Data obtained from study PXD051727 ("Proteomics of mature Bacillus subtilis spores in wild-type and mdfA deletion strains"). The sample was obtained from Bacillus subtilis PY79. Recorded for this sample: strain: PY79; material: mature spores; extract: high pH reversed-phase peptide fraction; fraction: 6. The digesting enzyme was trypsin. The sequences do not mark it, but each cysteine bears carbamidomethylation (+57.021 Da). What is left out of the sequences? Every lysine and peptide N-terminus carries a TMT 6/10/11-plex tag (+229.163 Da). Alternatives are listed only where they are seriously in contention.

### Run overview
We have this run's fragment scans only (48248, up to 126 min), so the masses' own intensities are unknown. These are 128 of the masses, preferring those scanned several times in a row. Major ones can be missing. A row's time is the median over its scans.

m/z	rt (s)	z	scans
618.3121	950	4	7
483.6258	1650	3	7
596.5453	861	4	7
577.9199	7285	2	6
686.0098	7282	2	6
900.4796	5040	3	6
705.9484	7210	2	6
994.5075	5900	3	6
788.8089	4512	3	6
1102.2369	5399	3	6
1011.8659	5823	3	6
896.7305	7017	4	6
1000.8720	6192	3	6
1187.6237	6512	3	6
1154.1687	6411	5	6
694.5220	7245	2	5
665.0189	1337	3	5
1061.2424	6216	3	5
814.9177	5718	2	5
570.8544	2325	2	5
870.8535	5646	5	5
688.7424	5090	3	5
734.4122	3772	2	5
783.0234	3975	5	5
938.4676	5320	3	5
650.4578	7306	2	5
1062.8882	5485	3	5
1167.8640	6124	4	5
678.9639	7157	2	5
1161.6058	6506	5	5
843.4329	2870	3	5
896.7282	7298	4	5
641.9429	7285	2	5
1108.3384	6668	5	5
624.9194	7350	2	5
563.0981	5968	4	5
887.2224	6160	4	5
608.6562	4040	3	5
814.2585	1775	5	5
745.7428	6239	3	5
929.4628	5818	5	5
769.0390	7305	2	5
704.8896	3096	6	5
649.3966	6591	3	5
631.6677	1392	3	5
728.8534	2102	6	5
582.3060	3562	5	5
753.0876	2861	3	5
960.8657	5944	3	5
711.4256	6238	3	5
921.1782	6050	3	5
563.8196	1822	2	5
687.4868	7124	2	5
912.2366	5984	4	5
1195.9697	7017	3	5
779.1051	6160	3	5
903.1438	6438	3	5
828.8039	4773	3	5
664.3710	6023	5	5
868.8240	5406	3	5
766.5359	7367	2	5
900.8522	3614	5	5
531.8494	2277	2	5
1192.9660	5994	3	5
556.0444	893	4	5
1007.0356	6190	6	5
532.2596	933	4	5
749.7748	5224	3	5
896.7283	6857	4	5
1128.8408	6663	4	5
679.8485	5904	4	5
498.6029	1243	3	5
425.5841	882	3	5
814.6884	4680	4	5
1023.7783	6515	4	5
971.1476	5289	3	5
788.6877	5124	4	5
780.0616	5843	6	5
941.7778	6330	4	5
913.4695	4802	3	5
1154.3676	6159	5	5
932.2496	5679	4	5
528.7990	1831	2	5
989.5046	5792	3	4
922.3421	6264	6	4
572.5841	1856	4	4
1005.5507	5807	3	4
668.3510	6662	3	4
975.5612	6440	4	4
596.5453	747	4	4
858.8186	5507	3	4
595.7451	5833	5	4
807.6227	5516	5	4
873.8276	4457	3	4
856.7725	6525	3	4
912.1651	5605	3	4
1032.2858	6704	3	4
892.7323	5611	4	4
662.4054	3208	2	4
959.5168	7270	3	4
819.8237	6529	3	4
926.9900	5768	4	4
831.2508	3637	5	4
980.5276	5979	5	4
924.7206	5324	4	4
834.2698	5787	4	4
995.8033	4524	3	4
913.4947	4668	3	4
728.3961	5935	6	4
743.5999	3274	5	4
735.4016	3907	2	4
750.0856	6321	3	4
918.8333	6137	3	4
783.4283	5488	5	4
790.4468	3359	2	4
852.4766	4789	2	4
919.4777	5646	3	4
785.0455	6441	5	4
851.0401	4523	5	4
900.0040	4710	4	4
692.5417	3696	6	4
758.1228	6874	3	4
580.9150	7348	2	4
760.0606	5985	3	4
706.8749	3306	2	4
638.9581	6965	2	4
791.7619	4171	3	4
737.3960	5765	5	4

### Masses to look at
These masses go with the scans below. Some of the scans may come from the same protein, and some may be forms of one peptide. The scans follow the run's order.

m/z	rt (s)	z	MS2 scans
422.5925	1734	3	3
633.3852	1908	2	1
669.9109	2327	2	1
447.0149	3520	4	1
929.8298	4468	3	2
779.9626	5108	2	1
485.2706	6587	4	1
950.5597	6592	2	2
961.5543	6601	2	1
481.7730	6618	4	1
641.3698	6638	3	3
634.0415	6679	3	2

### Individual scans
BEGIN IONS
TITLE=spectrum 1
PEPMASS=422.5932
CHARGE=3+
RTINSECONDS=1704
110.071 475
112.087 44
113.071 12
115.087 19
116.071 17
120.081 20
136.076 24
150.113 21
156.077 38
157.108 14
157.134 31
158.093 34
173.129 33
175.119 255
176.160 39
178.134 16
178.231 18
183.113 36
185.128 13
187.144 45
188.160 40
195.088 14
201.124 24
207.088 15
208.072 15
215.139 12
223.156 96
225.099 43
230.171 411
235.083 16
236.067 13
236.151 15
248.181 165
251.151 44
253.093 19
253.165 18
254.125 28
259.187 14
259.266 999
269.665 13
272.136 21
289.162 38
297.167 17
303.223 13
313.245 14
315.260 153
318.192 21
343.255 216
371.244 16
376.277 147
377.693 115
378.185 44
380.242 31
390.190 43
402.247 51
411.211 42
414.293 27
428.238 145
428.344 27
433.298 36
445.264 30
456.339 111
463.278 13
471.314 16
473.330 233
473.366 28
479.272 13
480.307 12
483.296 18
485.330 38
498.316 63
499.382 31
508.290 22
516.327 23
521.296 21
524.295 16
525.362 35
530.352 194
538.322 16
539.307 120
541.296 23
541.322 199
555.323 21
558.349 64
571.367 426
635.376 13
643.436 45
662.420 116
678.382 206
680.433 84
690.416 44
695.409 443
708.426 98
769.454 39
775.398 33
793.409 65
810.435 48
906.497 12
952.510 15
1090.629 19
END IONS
Fragment assignments: {"y1+": 175.119, "y3+": 445.264, "y4+": 558.349, "y5+": 695.409, "y6+": 810.435, "b1+": 343.255, "b2+": 456.339, "b3+": 571.367, "b4+": 708.426, "y1-H2O+": 157.108, "y1-NH3+": 158.093, "y3-NH3+": 428.238, "y4-NH3+": 541.322, "y5-NH3+": 678.382, "y6-NH3+": 793.409, "y7-NH3+": 906.497, "b4-H2O+": 690.416, "a1+": 315.260, "a2+": 428.344, "a4+": 680.433, "int HI-CO": 223.156, "int DH-CO": 225.099, "int HI": 251.151, "int DH": 253.093, "int HINR": 521.296, "imm H": 110.071, "imm R-NH3": 112.087, "whole tag": 230.171}
Peptide matches:
1. LLDHINRR 0.99

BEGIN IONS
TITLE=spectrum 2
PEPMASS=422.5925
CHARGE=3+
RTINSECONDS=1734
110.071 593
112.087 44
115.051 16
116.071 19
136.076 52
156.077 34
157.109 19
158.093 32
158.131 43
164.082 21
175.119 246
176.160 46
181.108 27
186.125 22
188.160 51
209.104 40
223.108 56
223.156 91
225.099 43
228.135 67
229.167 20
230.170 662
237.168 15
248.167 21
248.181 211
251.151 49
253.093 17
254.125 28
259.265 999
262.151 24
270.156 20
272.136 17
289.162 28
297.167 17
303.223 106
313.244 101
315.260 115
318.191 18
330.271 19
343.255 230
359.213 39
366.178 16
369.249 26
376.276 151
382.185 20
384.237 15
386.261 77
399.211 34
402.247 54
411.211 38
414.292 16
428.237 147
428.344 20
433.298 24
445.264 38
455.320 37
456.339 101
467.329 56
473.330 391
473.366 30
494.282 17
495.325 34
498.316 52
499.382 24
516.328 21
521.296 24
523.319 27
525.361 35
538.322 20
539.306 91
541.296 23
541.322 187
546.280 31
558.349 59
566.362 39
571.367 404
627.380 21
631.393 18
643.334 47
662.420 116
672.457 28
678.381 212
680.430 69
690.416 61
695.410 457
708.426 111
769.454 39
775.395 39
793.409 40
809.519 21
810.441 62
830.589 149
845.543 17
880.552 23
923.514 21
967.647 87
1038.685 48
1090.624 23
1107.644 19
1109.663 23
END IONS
Same precursor as scan 1. The peaks in common include scan 1's b2+, b3+, b4+, y1+, y3+, y4+, y5+ and y6+.
Fragment assignments: {"y1+": 175.119, "y3+": 445.264, "y4+": 558.349, "y5+": 695.410, "y6+": 810.441, "y7+": 923.514, "b1+": 343.255, "b2+": 456.339, "b3+": 571.367, "b4+": 708.426, "y1-H2O+": 157.109, "y1-NH3+": 158.093, "y3-NH3+": 428.237, "y4-NH3+": 541.322, "y5-NH3+": 678.381, "y6-NH3+": 793.409, "b4-H2O+": 690.416, "a1+": 315.260, "a2+": 428.344, "a4+": 680.430, "int LDH": 366.178, "int INR": 384.237, "int HINR": 521.296, "imm H": 110.071, "imm R-NH3": 112.087, "whole tag": 230.170}
Peptide matches:
1. LLDHINRR 0.99

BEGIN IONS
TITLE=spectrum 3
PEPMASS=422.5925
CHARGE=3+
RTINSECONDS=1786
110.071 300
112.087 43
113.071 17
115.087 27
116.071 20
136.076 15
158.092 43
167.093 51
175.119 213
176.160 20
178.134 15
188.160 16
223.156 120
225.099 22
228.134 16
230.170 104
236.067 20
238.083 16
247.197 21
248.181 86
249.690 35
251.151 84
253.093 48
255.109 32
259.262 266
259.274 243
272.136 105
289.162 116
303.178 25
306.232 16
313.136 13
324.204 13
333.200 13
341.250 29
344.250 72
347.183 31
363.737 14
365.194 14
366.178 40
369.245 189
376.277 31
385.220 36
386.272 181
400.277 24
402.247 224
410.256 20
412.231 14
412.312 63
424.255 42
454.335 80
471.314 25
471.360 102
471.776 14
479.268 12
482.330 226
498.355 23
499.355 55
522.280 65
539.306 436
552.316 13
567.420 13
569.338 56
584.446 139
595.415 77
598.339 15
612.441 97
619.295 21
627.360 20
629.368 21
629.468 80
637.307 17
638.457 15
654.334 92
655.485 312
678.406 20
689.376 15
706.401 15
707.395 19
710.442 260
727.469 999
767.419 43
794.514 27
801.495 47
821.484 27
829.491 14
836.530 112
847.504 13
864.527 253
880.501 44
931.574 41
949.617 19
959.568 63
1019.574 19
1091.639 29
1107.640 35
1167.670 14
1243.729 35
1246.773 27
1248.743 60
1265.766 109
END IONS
Fragment assignments: {"y1+": 175.119, "y2+": 289.162, "y3+": 402.247, "y4+": 539.306, "y5+": 654.334, "y6+": 767.419, "y7+": 880.501, "b1+": 386.272, "b2+": 499.355, "b3+": 612.441, "b4+": 727.469, "b5+": 864.527, "y1-NH3+": 158.092, "y2-NH3+": 272.136, "y3-NH3+": 385.220, "y4-NH3+": 522.280, "y5-NH3+": 637.307, "b2-NH3+": 482.330, "b3-NH3+": 595.415, "b4-NH3+": 710.442, "b5-NH3+": 847.504, "b5-NH3++": 424.255, "a2+": 471.360, "a3+": 584.446, "a5+": 836.530, "precursor+": 1265.766, "int HI-CO": 223.156, "int DH-CO": 225.099, "int IN": 228.134, "int HI": 251.151, "int DH": 253.093, "int HIN": 365.194, "int LDH": 366.178, "imm H": 110.071, "imm R-NH3": 112.087, "whole tag": 230.170}
Peptide matches:
1. RLLDHINR 0.99

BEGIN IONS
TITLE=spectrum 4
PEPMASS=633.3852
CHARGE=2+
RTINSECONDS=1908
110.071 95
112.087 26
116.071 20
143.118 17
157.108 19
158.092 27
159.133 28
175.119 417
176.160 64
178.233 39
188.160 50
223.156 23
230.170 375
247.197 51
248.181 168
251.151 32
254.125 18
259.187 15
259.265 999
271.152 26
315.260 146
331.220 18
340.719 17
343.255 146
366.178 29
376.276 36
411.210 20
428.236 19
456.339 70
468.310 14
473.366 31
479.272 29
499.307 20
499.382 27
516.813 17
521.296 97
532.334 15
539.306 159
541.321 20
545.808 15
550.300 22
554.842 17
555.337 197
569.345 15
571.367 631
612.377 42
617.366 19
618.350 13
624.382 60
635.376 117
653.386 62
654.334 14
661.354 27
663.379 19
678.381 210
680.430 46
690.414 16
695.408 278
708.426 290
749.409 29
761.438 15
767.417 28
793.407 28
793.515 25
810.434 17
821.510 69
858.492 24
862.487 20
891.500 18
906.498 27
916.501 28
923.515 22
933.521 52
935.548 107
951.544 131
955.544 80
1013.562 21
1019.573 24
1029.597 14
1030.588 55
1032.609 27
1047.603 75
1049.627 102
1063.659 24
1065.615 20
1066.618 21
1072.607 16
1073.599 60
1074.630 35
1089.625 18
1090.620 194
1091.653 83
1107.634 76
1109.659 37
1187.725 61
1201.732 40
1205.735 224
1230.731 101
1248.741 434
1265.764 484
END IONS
Same neutral mass as scan 2, at another charge, but 3 min later. Recurring here: that scan's b1+, b2+, b3+, b4+, y1+, y5+, y6+ and y7+.
Fragment assignments: {"y1+": 175.119, "y2+": 331.220, "y5+": 695.408, "y6+": 810.434, "y7+": 923.515, "b1+": 343.255, "b2+": 456.339, "b3+": 571.367, "b4+": 708.426, "b5+": 821.510, "b6+": 935.548, "b7+": 1091.653, "y1-H2O+": 157.108, "y1-NH3+": 158.092, "y3-NH3+": 428.236, "y4-NH3+": 541.321, "y5-NH3+": 678.381, "y6-NH3+": 793.407, "y7-NH3+": 906.498, "b4-H2O+": 690.414, "b7-NH3+": 1074.630, "a1+": 315.260, "a4+": 680.430, "a5+": 793.515, "a7+": 1063.659, "precursor-H2O++": 624.382, "precursor+": 1265.764, "int LDH": 366.178, "int HINR": 521.296, "imm H": 110.071, "imm R-NH3": 112.087, "whole tag": 230.170}
Peptide matches:
1. LLDHINRR 0.99

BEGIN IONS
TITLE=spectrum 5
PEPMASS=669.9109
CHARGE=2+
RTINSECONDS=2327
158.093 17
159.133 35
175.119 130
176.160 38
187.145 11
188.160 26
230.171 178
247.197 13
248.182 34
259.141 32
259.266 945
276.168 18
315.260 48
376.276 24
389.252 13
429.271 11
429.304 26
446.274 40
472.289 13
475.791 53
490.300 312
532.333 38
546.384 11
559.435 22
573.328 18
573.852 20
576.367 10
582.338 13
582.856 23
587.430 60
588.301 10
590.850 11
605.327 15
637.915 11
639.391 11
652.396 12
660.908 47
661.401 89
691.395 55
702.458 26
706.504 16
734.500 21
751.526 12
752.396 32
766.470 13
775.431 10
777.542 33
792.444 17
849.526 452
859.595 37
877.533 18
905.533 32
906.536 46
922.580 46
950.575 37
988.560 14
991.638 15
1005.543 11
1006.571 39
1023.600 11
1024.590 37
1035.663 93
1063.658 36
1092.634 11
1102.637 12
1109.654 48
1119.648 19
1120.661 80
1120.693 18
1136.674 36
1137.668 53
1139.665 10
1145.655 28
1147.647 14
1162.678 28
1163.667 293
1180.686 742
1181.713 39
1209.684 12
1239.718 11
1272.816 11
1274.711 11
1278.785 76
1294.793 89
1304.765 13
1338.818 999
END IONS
Fragment assignments: {"y1+": 175.119, "y2+": 276.168, "y3+": 389.252, "y4+": 490.300, "y5+": 605.327, "y6+": 752.396, "b1+": 587.430, "b2+": 734.500, "b3+": 849.526, "b4+": 950.575, "b4++": 475.791, "b5+": 1063.658, "b5++": 532.333, "b6++": 582.856, "y1-NH3+": 158.093, "y2-NH3+": 259.141, "y4-H2O+": 472.289, "y5-NH3+": 588.301, "b6-H2O++": 573.852, "a1+": 559.435, "a2+": 706.504, "a4+": 922.580, "a5+": 1035.663, "precursor-H2O++": 660.908, "precursor-NH3++": 661.401, "precursor+": 1338.818, "whole tag": 230.171}
Peptide matches:
1. KFDTLTR 0.99

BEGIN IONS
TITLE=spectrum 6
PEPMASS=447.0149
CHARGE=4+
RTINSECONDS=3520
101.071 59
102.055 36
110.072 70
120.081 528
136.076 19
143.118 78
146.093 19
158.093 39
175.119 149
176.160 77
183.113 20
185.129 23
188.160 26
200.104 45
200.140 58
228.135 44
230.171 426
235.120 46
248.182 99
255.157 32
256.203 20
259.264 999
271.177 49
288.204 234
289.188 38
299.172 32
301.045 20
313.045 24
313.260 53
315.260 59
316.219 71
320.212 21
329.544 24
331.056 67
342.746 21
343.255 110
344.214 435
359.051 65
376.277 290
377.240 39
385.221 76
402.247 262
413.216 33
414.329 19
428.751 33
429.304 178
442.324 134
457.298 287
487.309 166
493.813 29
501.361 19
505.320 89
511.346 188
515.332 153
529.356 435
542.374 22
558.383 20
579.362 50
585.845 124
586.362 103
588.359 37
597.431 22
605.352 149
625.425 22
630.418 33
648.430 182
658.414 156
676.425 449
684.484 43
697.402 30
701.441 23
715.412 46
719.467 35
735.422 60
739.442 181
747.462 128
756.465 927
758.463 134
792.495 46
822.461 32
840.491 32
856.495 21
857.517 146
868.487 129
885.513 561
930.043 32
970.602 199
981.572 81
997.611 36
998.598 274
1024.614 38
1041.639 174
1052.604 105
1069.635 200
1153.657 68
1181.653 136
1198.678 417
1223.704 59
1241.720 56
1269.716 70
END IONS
Fragment assignments: {"y1+": 175.119, "y2+": 288.204, "y3+": 402.247, "y4+": 515.332, "y6+": 715.412, "b2+": 542.374, "b4+": 756.465, "b5+": 885.513, "b6+": 998.598, "b7+": 1069.635, "b8+": 1198.678, "b9+": 1269.716, "y1-NH3+": 158.093, "y2-NH3+": 271.177, "y3-NH3+": 385.221, "y6-H2O+": 697.402, "b4-NH3+": 739.442, "b5-NH3+": 868.487, "b6-NH3+": 981.572, "b7-NH3+": 1052.604, "b8-NH3+": 1181.653, "a5+": 857.517, "a6+": 970.602, "a7+": 1041.639, "a9+": 1241.720, "int ALN": 299.172, "imm E": 102.055, "whole tag": 230.171}
Peptide matches:
1. RRVDELAEALNLR via the M+1 peak 0.99

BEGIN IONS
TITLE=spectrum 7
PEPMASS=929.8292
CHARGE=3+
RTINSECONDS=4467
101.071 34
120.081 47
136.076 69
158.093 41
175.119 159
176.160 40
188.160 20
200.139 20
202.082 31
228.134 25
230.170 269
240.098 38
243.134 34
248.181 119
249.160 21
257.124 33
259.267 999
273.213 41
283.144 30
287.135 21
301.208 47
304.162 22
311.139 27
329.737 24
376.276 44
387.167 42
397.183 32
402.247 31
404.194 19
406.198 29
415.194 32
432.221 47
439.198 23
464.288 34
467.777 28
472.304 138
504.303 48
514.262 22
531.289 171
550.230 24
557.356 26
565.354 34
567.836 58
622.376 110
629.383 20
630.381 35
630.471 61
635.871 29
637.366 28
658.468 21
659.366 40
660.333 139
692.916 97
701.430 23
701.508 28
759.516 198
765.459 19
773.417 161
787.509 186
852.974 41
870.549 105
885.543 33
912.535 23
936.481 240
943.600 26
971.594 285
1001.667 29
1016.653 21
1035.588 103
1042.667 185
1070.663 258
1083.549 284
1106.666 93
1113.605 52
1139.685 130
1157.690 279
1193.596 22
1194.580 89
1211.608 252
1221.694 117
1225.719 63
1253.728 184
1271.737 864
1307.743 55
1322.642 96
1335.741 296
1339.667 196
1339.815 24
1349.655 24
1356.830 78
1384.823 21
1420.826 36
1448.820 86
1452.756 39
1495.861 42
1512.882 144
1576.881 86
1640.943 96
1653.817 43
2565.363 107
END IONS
Fragment assignments: {"y1+": 175.119, "y2+": 304.162, "y3+": 432.221, "y4+": 531.289, "y5+": 660.333, "y6+": 773.417, "y7+": 936.481, "y8+": 1083.549, "y9+": 1211.608, "y10+": 1339.667, "y11+": 1452.756, "y13+": 1653.817, "b1+": 301.208, "b2+": 658.468, "b2++": 329.737, "b3+": 787.509, "b4++": 467.777, "b5+": 1035.588, "b6++": 567.836, "b7+": 1221.694, "b8+": 1335.741, "b9+": 1448.820, "b10+": 1576.881, "b11++": 852.974, "y1-NH3+": 158.093, "y2-NH3+": 287.135, "y3-NH3+": 415.194, "y4-NH3+": 514.262, "y9-H2O+": 1193.596, "y9-NH3+": 1194.580, "y10-NH3+": 1322.642, "b4-CH4SO+": 870.549, "b5-CH4SO+": 971.594, "b6-CH4SO+": 1070.663, "b7-CH4SO+": 1157.690, "b8-CH4SO+": 1271.737, "b8-H2O++": 659.366, "b9-CH4SO+": 1384.823, "b10-CH4SO+": 1512.882, "b11-CH4SO+": 1640.943, "a1+": 273.213, "a2+": 630.471, "a3+": 759.516, "a8+": 1307.743, "a9+": 1420.826, "int QQF": 404.194, "int YLE": 406.198, "int QFY": 439.198, "imm Q": 101.071, "imm F": 120.081, "imm Y": 136.076, "whole tag": 230.170}
Peptide matches:
1. AKEM[Oxidation]TVSNIQQFYLEVQER 0.99

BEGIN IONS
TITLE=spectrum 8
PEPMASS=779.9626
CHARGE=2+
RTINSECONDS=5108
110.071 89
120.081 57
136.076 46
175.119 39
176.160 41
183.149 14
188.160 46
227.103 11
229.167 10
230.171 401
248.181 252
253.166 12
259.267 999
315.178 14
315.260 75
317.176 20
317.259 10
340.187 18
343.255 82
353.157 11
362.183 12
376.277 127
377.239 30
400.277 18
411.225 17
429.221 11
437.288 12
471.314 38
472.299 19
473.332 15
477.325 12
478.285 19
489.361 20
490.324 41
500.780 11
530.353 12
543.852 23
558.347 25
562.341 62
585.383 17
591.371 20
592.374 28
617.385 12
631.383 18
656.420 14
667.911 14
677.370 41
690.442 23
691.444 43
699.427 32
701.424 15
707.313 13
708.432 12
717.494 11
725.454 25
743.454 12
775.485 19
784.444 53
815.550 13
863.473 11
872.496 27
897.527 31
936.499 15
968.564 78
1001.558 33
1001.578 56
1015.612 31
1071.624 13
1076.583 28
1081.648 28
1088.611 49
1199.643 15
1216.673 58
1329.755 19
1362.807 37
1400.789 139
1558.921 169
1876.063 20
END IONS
Fragment assignments: {"y1+": 175.119, "y7+": 775.485, "y9+": 1001.578, "y10+": 1088.611, "y11+": 1216.673, "b1+": 343.255, "b2+": 471.314, "b3+": 558.347, "b5+": 784.444, "b6+": 897.527, "b7+": 968.564, "b8+": 1081.648, "y3-NH3+": 362.183, "y11-NH3+": 1199.643, "a1+": 315.260, "a3+": 530.353, "precursor+": 1558.921, "imm F": 120.081, "whole tag": 230.171}
Peptide matches:
1. IQSPELAIVFGR 0.99

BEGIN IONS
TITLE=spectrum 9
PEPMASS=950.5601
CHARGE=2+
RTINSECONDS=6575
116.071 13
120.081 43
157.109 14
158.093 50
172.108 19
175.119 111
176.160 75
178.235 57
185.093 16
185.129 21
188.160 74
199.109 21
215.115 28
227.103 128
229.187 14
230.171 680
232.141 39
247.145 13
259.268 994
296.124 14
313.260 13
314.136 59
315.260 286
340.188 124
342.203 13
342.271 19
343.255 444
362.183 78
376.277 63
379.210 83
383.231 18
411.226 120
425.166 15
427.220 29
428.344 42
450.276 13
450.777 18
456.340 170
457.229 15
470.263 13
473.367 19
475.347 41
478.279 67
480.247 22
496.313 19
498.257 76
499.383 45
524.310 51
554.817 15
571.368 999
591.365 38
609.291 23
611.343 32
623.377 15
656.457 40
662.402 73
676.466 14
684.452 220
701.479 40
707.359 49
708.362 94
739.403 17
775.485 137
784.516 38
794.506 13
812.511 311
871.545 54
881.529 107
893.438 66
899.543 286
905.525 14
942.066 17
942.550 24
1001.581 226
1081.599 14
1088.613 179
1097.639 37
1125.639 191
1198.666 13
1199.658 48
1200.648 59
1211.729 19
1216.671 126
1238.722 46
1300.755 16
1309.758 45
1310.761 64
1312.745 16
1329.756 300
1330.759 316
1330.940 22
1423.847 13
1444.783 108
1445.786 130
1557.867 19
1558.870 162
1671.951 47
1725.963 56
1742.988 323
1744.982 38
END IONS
Relative to scan 8, the neutral mass is about 341.20 Da heavier. The peaks in common include that scan's b1+, y1+, y7+, y9+, y10+ and y11+. Moved by the same mass: that scan's b2+ to 812.511 (b5+ here), b3+ to 899.543 (b6+ here), b5+ to 1125.639 (b8+ here), b6+ to 1238.722 (b9+ here), b7+ to 1309.758 (b10+ here).
Fragment assignments: {"y1+": 175.119, "y2+": 232.141, "y3+": 379.210, "y4+": 478.279, "y5+": 591.365, "y6+": 662.402, "y7+": 775.485, "y9+": 1001.581, "y10+": 1088.613, "y11+": 1216.671, "y12+": 1329.756, "y13+": 1444.783, "y14+": 1557.867, "b1+": 343.255, "b2+": 456.340, "b3+": 571.368, "b4+": 684.452, "b5+": 812.511, "b6+": 899.543, "b8+": 1125.639, "b9+": 1238.722, "b10+": 1309.758, "y1-H2O+": 157.109, "y1-NH3+": 158.093, "y2-NH3+": 215.115, "y3-NH3+": 362.183, "y11-H2O+": 1198.666, "b5-H2O+": 794.506, "b6-H2O+": 881.529, "a1+": 315.260, "a2+": 428.344, "a4+": 656.457, "a5+": 784.516, "a6+": 871.545, "a8+": 1097.639, "int SP": 185.093, "int LA": 185.129, "int PE-CO": 199.109, "int PE": 227.103, "int VF": 247.145, "int SPE-H2O": 296.124, "int SPE": 314.136, "int PEL": 340.188, "int LDI": 342.203, "int PELA": 411.226, "int SPEL": 427.220, "int LDIQ": 470.263, "int PELAI": 524.310, "int PELAIV": 623.377, "imm F": 120.081, "whole tag": 230.171, "b10+ 13C": 1310.761, "y12+ 13C": 1330.759, "y13+ 13C": 1445.786}
Peptide matches:
1. LLDIQSPELAIVFGR 0.99

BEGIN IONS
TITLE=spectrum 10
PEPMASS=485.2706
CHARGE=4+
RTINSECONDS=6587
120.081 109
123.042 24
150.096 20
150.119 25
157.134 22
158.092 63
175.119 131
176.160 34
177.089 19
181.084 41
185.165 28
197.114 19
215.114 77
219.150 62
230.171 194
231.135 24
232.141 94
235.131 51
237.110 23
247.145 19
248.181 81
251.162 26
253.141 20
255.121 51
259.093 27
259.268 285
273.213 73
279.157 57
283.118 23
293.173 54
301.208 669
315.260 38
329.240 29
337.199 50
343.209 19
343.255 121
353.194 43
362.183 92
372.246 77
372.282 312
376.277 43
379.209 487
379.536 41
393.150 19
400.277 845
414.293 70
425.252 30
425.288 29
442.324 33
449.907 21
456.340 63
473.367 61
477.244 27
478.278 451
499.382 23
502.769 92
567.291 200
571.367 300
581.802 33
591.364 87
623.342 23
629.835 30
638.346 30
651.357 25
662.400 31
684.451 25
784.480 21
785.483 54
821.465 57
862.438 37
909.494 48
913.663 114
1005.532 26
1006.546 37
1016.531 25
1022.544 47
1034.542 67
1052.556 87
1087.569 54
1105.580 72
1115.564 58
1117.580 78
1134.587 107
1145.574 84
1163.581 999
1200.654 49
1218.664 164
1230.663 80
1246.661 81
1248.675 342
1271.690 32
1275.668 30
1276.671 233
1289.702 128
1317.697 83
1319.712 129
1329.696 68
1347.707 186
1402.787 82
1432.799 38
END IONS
Compared with scan 9, this peptide measures about 37.95 Da heavier. The peaks in common include scan 9's b3+, b4+, y1+, y2+, y3+, y4+, y5+ and y6+. Shifted by that mass: that scan's b8+ to 1163.581, b9+ to 1276.671, b10+ to 1347.707.
Fragment assignments: {"y1+": 175.119, "y2+": 232.141, "y3+": 379.209, "y4+": 478.278, "y5+": 591.364, "y6+": 662.400, "b1+": 343.255, "b2+": 456.340, "b3+": 571.367, "b4+": 684.451, "b8+": 1163.581, "b9+": 1276.671, "b10+": 1347.707, "y1-NH3+": 158.092, "y2-NH3+": 215.114, "y3-NH3+": 362.183, "b8-H2O+": 1145.574, "b10-H2O+": 1329.696, "a1+": 315.260, "a9+": 1248.675, "a10+": 1319.712, "imm F": 120.081, "whole tag": 230.171}
Peptide matches:
1. LLDIQSPELAIVFGR plus a calcium ion in place of two protons (+37.947 Da), site not determined 0.90

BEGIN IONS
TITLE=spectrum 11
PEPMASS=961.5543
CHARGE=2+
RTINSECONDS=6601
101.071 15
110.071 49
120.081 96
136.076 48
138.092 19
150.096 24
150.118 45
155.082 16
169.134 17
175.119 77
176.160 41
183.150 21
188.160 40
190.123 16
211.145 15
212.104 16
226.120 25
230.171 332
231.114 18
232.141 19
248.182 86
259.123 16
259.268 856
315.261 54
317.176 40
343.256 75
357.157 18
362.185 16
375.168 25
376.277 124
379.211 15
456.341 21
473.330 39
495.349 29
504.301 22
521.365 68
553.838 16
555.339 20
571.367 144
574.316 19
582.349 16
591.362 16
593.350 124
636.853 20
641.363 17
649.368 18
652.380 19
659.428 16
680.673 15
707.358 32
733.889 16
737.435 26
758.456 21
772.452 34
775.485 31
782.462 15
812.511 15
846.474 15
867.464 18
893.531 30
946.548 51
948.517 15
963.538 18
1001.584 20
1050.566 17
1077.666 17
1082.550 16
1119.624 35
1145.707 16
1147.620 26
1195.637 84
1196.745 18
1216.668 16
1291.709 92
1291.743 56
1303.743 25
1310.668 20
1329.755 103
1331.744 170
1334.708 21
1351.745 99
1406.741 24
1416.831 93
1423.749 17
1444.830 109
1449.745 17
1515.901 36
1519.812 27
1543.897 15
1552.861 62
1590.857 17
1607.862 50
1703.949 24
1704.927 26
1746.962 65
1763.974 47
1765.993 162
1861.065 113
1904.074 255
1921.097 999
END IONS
Against scan 9, the neutral mass is about 21.99 Da heavier. Recurring here: scan 9's y1+, y2+, y3+, y5+, y7+, y9+, y11+ and y12+. Moved by the same mass: scan 9's b3+ to 593.350, b8+ to 1147.620, b10+ to 1331.744.
Fragment assignments: {"y1+": 175.119, "y2+": 232.141, "y3+": 379.211, "y5+": 591.362, "y7+": 775.485, "y9+": 1001.584, "y11+": 1216.668, "y12+": 1329.755, "y13++": 733.889, "b1+": 343.256, "b2+": 456.341, "b3+": 593.350, "b8+": 1147.620, "b10+": 1331.744, "b11+": 1444.830, "b12+": 1543.897, "y3-NH3+": 362.185, "y7-NH3+": 758.456, "y13-NH3+": 1449.745, "a1+": 315.261, "a8+": 1119.624, "a10+": 1303.743, "a11+": 1416.831, "a12+": 1515.901, "imm Q": 101.071, "imm F": 120.081, "whole tag": 230.171}
Peptide matches:
1. LLDIQSPELAIVFGR + a sodium ion in place of a proton (+21.982 Da) (site open) 0.90

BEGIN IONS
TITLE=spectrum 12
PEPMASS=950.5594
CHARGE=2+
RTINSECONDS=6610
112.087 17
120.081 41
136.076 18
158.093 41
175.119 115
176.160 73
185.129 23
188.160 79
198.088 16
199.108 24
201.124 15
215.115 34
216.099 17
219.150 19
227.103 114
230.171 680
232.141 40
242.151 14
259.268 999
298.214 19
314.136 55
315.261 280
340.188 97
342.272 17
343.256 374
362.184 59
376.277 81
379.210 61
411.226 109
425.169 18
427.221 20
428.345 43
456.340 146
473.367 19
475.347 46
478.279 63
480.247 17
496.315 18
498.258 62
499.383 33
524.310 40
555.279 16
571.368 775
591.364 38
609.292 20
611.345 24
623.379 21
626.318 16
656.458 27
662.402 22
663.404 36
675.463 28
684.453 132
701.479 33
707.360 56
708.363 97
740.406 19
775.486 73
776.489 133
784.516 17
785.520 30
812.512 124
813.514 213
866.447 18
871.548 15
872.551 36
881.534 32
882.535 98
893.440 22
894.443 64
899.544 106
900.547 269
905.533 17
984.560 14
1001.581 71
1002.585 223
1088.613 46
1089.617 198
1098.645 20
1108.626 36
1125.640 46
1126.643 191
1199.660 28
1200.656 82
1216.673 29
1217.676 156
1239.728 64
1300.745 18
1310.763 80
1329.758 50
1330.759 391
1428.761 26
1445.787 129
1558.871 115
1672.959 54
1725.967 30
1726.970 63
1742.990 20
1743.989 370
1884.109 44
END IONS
The same precursor as scan 9. Recurring here: scan 9's y4+, y5+, y6+, y7+, y9+, y10+, y11+ and y12+.
Fragment assignments: {"y1+": 175.119, "y2+": 232.141, "y3+": 379.210, "y4+": 478.279, "y5+": 591.364, "y6+": 662.402, "y7+": 775.486, "y9+": 1001.581, "y10+": 1088.613, "y11+": 1216.673, "y12+": 1329.758, "b1+": 343.256, "b2+": 456.340, "b3+": 571.368, "b4+": 684.453, "b5+": 812.512, "b6+": 899.544, "b8+": 1125.640, "y1-NH3+": 158.093, "y2-NH3+": 215.115, "y3-NH3+": 362.184, "y9-NH3+": 984.560, "b6-H2O+": 881.534, "a1+": 315.261, "a2+": 428.345, "a4+": 656.458, "a5+": 784.516, "a6+": 871.548, "int LAI": 298.214, "int SPE": 314.136, "int PEL": 340.188, "int PELA": 411.226, "int SPEL": 427.221, "int PELAI": 524.310, "int PELAIV": 623.379, "imm R-NH3": 112.087, "imm F": 120.081, "whole tag": 230.171}
Peptide matches:
1. LLDIQSPELAIVFGR 0.99

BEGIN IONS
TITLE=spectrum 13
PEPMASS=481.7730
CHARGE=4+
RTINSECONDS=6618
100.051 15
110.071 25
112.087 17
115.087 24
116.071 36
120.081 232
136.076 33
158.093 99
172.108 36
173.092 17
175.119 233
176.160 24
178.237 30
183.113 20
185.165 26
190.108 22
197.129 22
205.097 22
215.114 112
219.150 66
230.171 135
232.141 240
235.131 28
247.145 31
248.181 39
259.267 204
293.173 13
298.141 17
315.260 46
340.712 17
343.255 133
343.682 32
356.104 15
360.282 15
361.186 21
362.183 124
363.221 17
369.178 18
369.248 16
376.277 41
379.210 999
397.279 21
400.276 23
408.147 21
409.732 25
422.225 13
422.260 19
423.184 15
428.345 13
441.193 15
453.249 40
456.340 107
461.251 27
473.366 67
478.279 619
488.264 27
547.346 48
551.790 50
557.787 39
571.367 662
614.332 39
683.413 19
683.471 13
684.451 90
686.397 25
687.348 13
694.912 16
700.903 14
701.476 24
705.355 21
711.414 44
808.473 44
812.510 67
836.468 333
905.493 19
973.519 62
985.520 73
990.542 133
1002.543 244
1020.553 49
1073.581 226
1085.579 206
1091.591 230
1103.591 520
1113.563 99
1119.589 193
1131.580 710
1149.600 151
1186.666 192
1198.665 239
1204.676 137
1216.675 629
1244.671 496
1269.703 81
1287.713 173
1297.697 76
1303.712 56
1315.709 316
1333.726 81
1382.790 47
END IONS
Relative to scan 9, this peptide measures about 23.96 Da heavier. Shared peaks include scan 9's b1+, b2+, y1+, y2+, y3+, y4+ and y11+. Shifted by that mass: scan 9's b5+ to 836.468, b8+ to 1149.600, b10+ to 1333.726.
Fragment assignments: {"y1+": 175.119, "y2+": 232.141, "y3+": 379.210, "y3++": 190.108, "y4+": 478.279, "y11+": 1216.675, "b1+": 343.255, "b2+": 456.340, "b5+": 836.468, "b7+": 1020.553, "b8+": 1149.600, "b10+": 1333.726, "y1-NH3+": 158.093, "y2-NH3+": 215.114, "y3-NH3+": 362.183, "y4-NH3+": 461.251, "y11-H2O+": 1198.665, "b6-H2O+": 905.493, "b7-H2O+": 1002.543, "b8-H2O+": 1131.580, "b9-H2O+": 1244.671, "b10-H2O+": 1315.709, "a1+": 315.260, "a2+": 428.345, "a5+": 808.473, "int FG": 205.097, "int VF-CO": 219.150, "int VF": 247.145, "int LAIV": 397.279, "imm R-NH3": 112.087, "imm F": 120.081, "whole tag": 230.171}
Peptide matches:
1. LLDIQSPELAIVFGR with an aluminium ion in place of three protons (+23.958 Da) (unlocalised) 0.90

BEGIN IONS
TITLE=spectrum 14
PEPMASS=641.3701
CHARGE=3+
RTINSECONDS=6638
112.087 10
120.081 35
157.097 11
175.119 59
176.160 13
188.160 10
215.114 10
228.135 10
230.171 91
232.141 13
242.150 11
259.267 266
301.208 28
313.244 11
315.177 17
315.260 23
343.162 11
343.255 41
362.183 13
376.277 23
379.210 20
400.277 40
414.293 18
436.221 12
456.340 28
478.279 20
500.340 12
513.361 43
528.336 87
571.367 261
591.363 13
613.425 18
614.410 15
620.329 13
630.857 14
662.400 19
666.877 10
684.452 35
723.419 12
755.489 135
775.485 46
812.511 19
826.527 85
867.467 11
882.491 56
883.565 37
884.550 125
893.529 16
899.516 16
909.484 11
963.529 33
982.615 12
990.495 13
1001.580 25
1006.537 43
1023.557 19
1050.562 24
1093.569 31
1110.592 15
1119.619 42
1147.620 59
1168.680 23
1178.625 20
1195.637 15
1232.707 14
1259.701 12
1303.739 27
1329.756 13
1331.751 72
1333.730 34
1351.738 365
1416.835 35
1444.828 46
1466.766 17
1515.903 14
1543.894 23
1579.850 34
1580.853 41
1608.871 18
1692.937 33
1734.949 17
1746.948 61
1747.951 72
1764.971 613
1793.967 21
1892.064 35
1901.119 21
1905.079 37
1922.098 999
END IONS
Same neutral mass as scan 11, at another charge. A modification may sit on another residue here, which would move the fragments between the two sites. Recurring here: that scan's b10+, b11+, b12+, y1+, y2+, y3+, y5+ and y7+.
Fragment assignments: {"y1+": 175.119, "y2+": 232.141, "y3+": 379.210, "y4+": 478.279, "y5+": 591.363, "y6+": 662.400, "y7+": 775.485, "y9+": 1023.557, "y10+": 1110.592, "y12+": 1351.738, "y13+": 1466.766, "y14+": 1579.850, "b1+": 343.255, "b2+": 456.340, "b3+": 571.367, "b4+": 684.452, "b5+": 812.511, "b8+": 1147.620, "b10+": 1331.751, "b11+": 1444.828, "b12+": 1543.894, "y2-NH3+": 215.114, "y3-NH3+": 362.183, "y8-NH3+": 909.484, "y9-NH3+": 1006.537, "y10-NH3+": 1093.569, "y12-H2O+": 1333.730, "a1+": 315.260, "a8+": 1119.619, "a10+": 1303.739, "a11+": 1416.835, "a12+": 1515.903, "precursor+": 1922.098, "imm R-NH3": 112.087, "imm F": 120.081, "whole tag": 230.171, "y14+ 13C": 1580.853}
Peptide matches:
1. LLDIQSPELAIVFGR plus a sodium ion in place of a proton (+21.982 Da), site not determined 0.90

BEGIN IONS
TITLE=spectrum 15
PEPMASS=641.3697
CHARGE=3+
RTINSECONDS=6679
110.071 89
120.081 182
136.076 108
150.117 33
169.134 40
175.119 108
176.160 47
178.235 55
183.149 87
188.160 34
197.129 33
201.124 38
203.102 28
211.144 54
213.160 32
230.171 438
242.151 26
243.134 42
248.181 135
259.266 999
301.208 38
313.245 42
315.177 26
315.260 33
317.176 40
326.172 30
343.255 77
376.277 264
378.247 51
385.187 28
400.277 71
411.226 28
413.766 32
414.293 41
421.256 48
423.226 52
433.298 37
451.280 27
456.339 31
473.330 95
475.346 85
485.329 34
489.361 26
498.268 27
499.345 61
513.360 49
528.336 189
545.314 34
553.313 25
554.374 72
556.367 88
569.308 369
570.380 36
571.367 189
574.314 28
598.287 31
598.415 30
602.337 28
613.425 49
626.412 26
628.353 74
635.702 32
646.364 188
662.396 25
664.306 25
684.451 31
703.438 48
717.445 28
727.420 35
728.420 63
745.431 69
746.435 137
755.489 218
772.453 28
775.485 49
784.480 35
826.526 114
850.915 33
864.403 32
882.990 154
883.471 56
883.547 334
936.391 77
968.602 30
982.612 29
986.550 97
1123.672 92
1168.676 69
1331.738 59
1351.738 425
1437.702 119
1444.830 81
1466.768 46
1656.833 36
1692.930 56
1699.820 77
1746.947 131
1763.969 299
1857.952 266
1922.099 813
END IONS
Fragment assignments: {"y1+": 175.119, "y6+": 662.396, "y7+": 775.485, "y12+": 1351.738, "y13+": 1466.768, "b1+": 343.255, "b2+": 456.339, "b3+": 571.367, "b4+": 684.451, "b10+": 1331.738, "b11+": 1444.830, "a1+": 315.260, "precursor+": 1922.099, "imm F": 120.081, "whole tag": 230.171}
Peptide matches:
1. LLDIQSPELAIVFGR with a sodium ion in place of a proton (+21.982 Da); the site is not settled 0.40

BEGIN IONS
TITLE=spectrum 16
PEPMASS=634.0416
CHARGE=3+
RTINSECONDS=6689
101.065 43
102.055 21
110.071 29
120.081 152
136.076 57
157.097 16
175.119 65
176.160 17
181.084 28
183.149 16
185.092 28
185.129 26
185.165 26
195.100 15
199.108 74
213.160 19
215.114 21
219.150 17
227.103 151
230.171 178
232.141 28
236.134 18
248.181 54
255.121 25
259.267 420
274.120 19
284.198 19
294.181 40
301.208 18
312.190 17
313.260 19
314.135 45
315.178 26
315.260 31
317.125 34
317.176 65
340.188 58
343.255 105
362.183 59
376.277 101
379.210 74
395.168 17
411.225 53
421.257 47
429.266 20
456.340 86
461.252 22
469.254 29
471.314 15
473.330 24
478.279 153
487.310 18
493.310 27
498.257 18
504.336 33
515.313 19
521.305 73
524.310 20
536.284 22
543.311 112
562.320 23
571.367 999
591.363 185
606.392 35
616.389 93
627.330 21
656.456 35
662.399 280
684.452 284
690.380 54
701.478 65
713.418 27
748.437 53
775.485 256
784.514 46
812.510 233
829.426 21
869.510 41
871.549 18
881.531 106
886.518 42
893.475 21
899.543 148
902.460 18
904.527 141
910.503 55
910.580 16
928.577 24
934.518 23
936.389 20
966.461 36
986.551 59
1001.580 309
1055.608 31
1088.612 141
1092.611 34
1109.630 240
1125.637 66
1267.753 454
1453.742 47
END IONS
Same neutral mass as scan 12, at another charge. The peaks in common include that scan's y2+, y3+, y4+, y5+, y6+, y7+, y9+ and y10+.
Fragment assignments: {"y1+": 175.119, "y2+": 232.141, "y3+": 379.210, "y4+": 478.279, "y5+": 591.363, "y6+": 662.399, "y7+": 775.485, "y8+": 904.527, "y9+": 1001.580, "y10+": 1088.612, "b1+": 343.255, "b2+": 456.340, "b3+": 571.367, "b4+": 684.452, "b5+": 812.510, "b6+": 899.543, "b8+": 1125.637, "y2-NH3+": 215.114, "y3-NH3+": 362.183, "y4-NH3+": 461.252, "y8-H2O+": 886.518, "b6-H2O+": 881.531, "a1+": 315.260, "a4+": 656.456, "a5+": 784.514, "a6+": 871.549, "int SP-CO": 157.097, "int SP": 185.092, "int LA": 185.129, "int IV-CO": 185.165, "int PE-CO": 199.108, "int IV": 213.160, "int PE": 227.103, "int AIV": 284.198, "int SPE": 314.135, "int PEL": 340.188, "int PELA": 411.225, "int PELAI": 524.310, "imm E": 102.055, "imm F": 120.081, "whole tag": 230.171}
Peptide matches:
1. LLDIQSPELAIVFGR 0.99

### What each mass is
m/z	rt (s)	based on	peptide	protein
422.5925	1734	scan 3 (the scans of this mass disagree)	RLLDHINR	cshA
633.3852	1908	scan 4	LLDHINRR	cshA
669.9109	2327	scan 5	KFDTLTR	cshA
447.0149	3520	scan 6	RRVDELAEALNLR via the M+1 peak	cshA
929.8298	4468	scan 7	AKEM[Oxidation]TVSNIQQFYLEVQER	cshA
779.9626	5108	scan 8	IQSPELAIVFGR	cshA
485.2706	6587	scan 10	LLDIQSPELAIVFGR and a calcium ion in place of two protons (+37.947 Da), position not fixed by the fragments	cshA
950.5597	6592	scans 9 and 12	LLDIQSPELAIVFGR	cshA
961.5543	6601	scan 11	LLDIQSPELAIVFGR, carrying a sodium ion in place of a proton (+21.982 Da) at an undetermined site	cshA
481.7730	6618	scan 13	LLDIQSPELAIVFGR, carrying an aluminium ion in place of three protons (+23.958 Da) at an undetermined site	cshA
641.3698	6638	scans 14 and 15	LLDIQSPELAIVFGR plus a sodium ion in place of a proton (+21.982 Da), site not determined	cshA
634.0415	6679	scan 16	LLDIQSPELAIVFGR	cshA

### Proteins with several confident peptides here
- Scans 1, 2, 3, 4, 5, 6, 7, 8, 9, 10, 11, 12, 13, 14 and 16: 7 peptides of DEAD-box ATP-dependent RNA helicase CshA (cshA, P96614). These scans cover residues 131-139, 208-226, 228-249 and 252-264 of its 494 residues. Scan 15 may belong here too.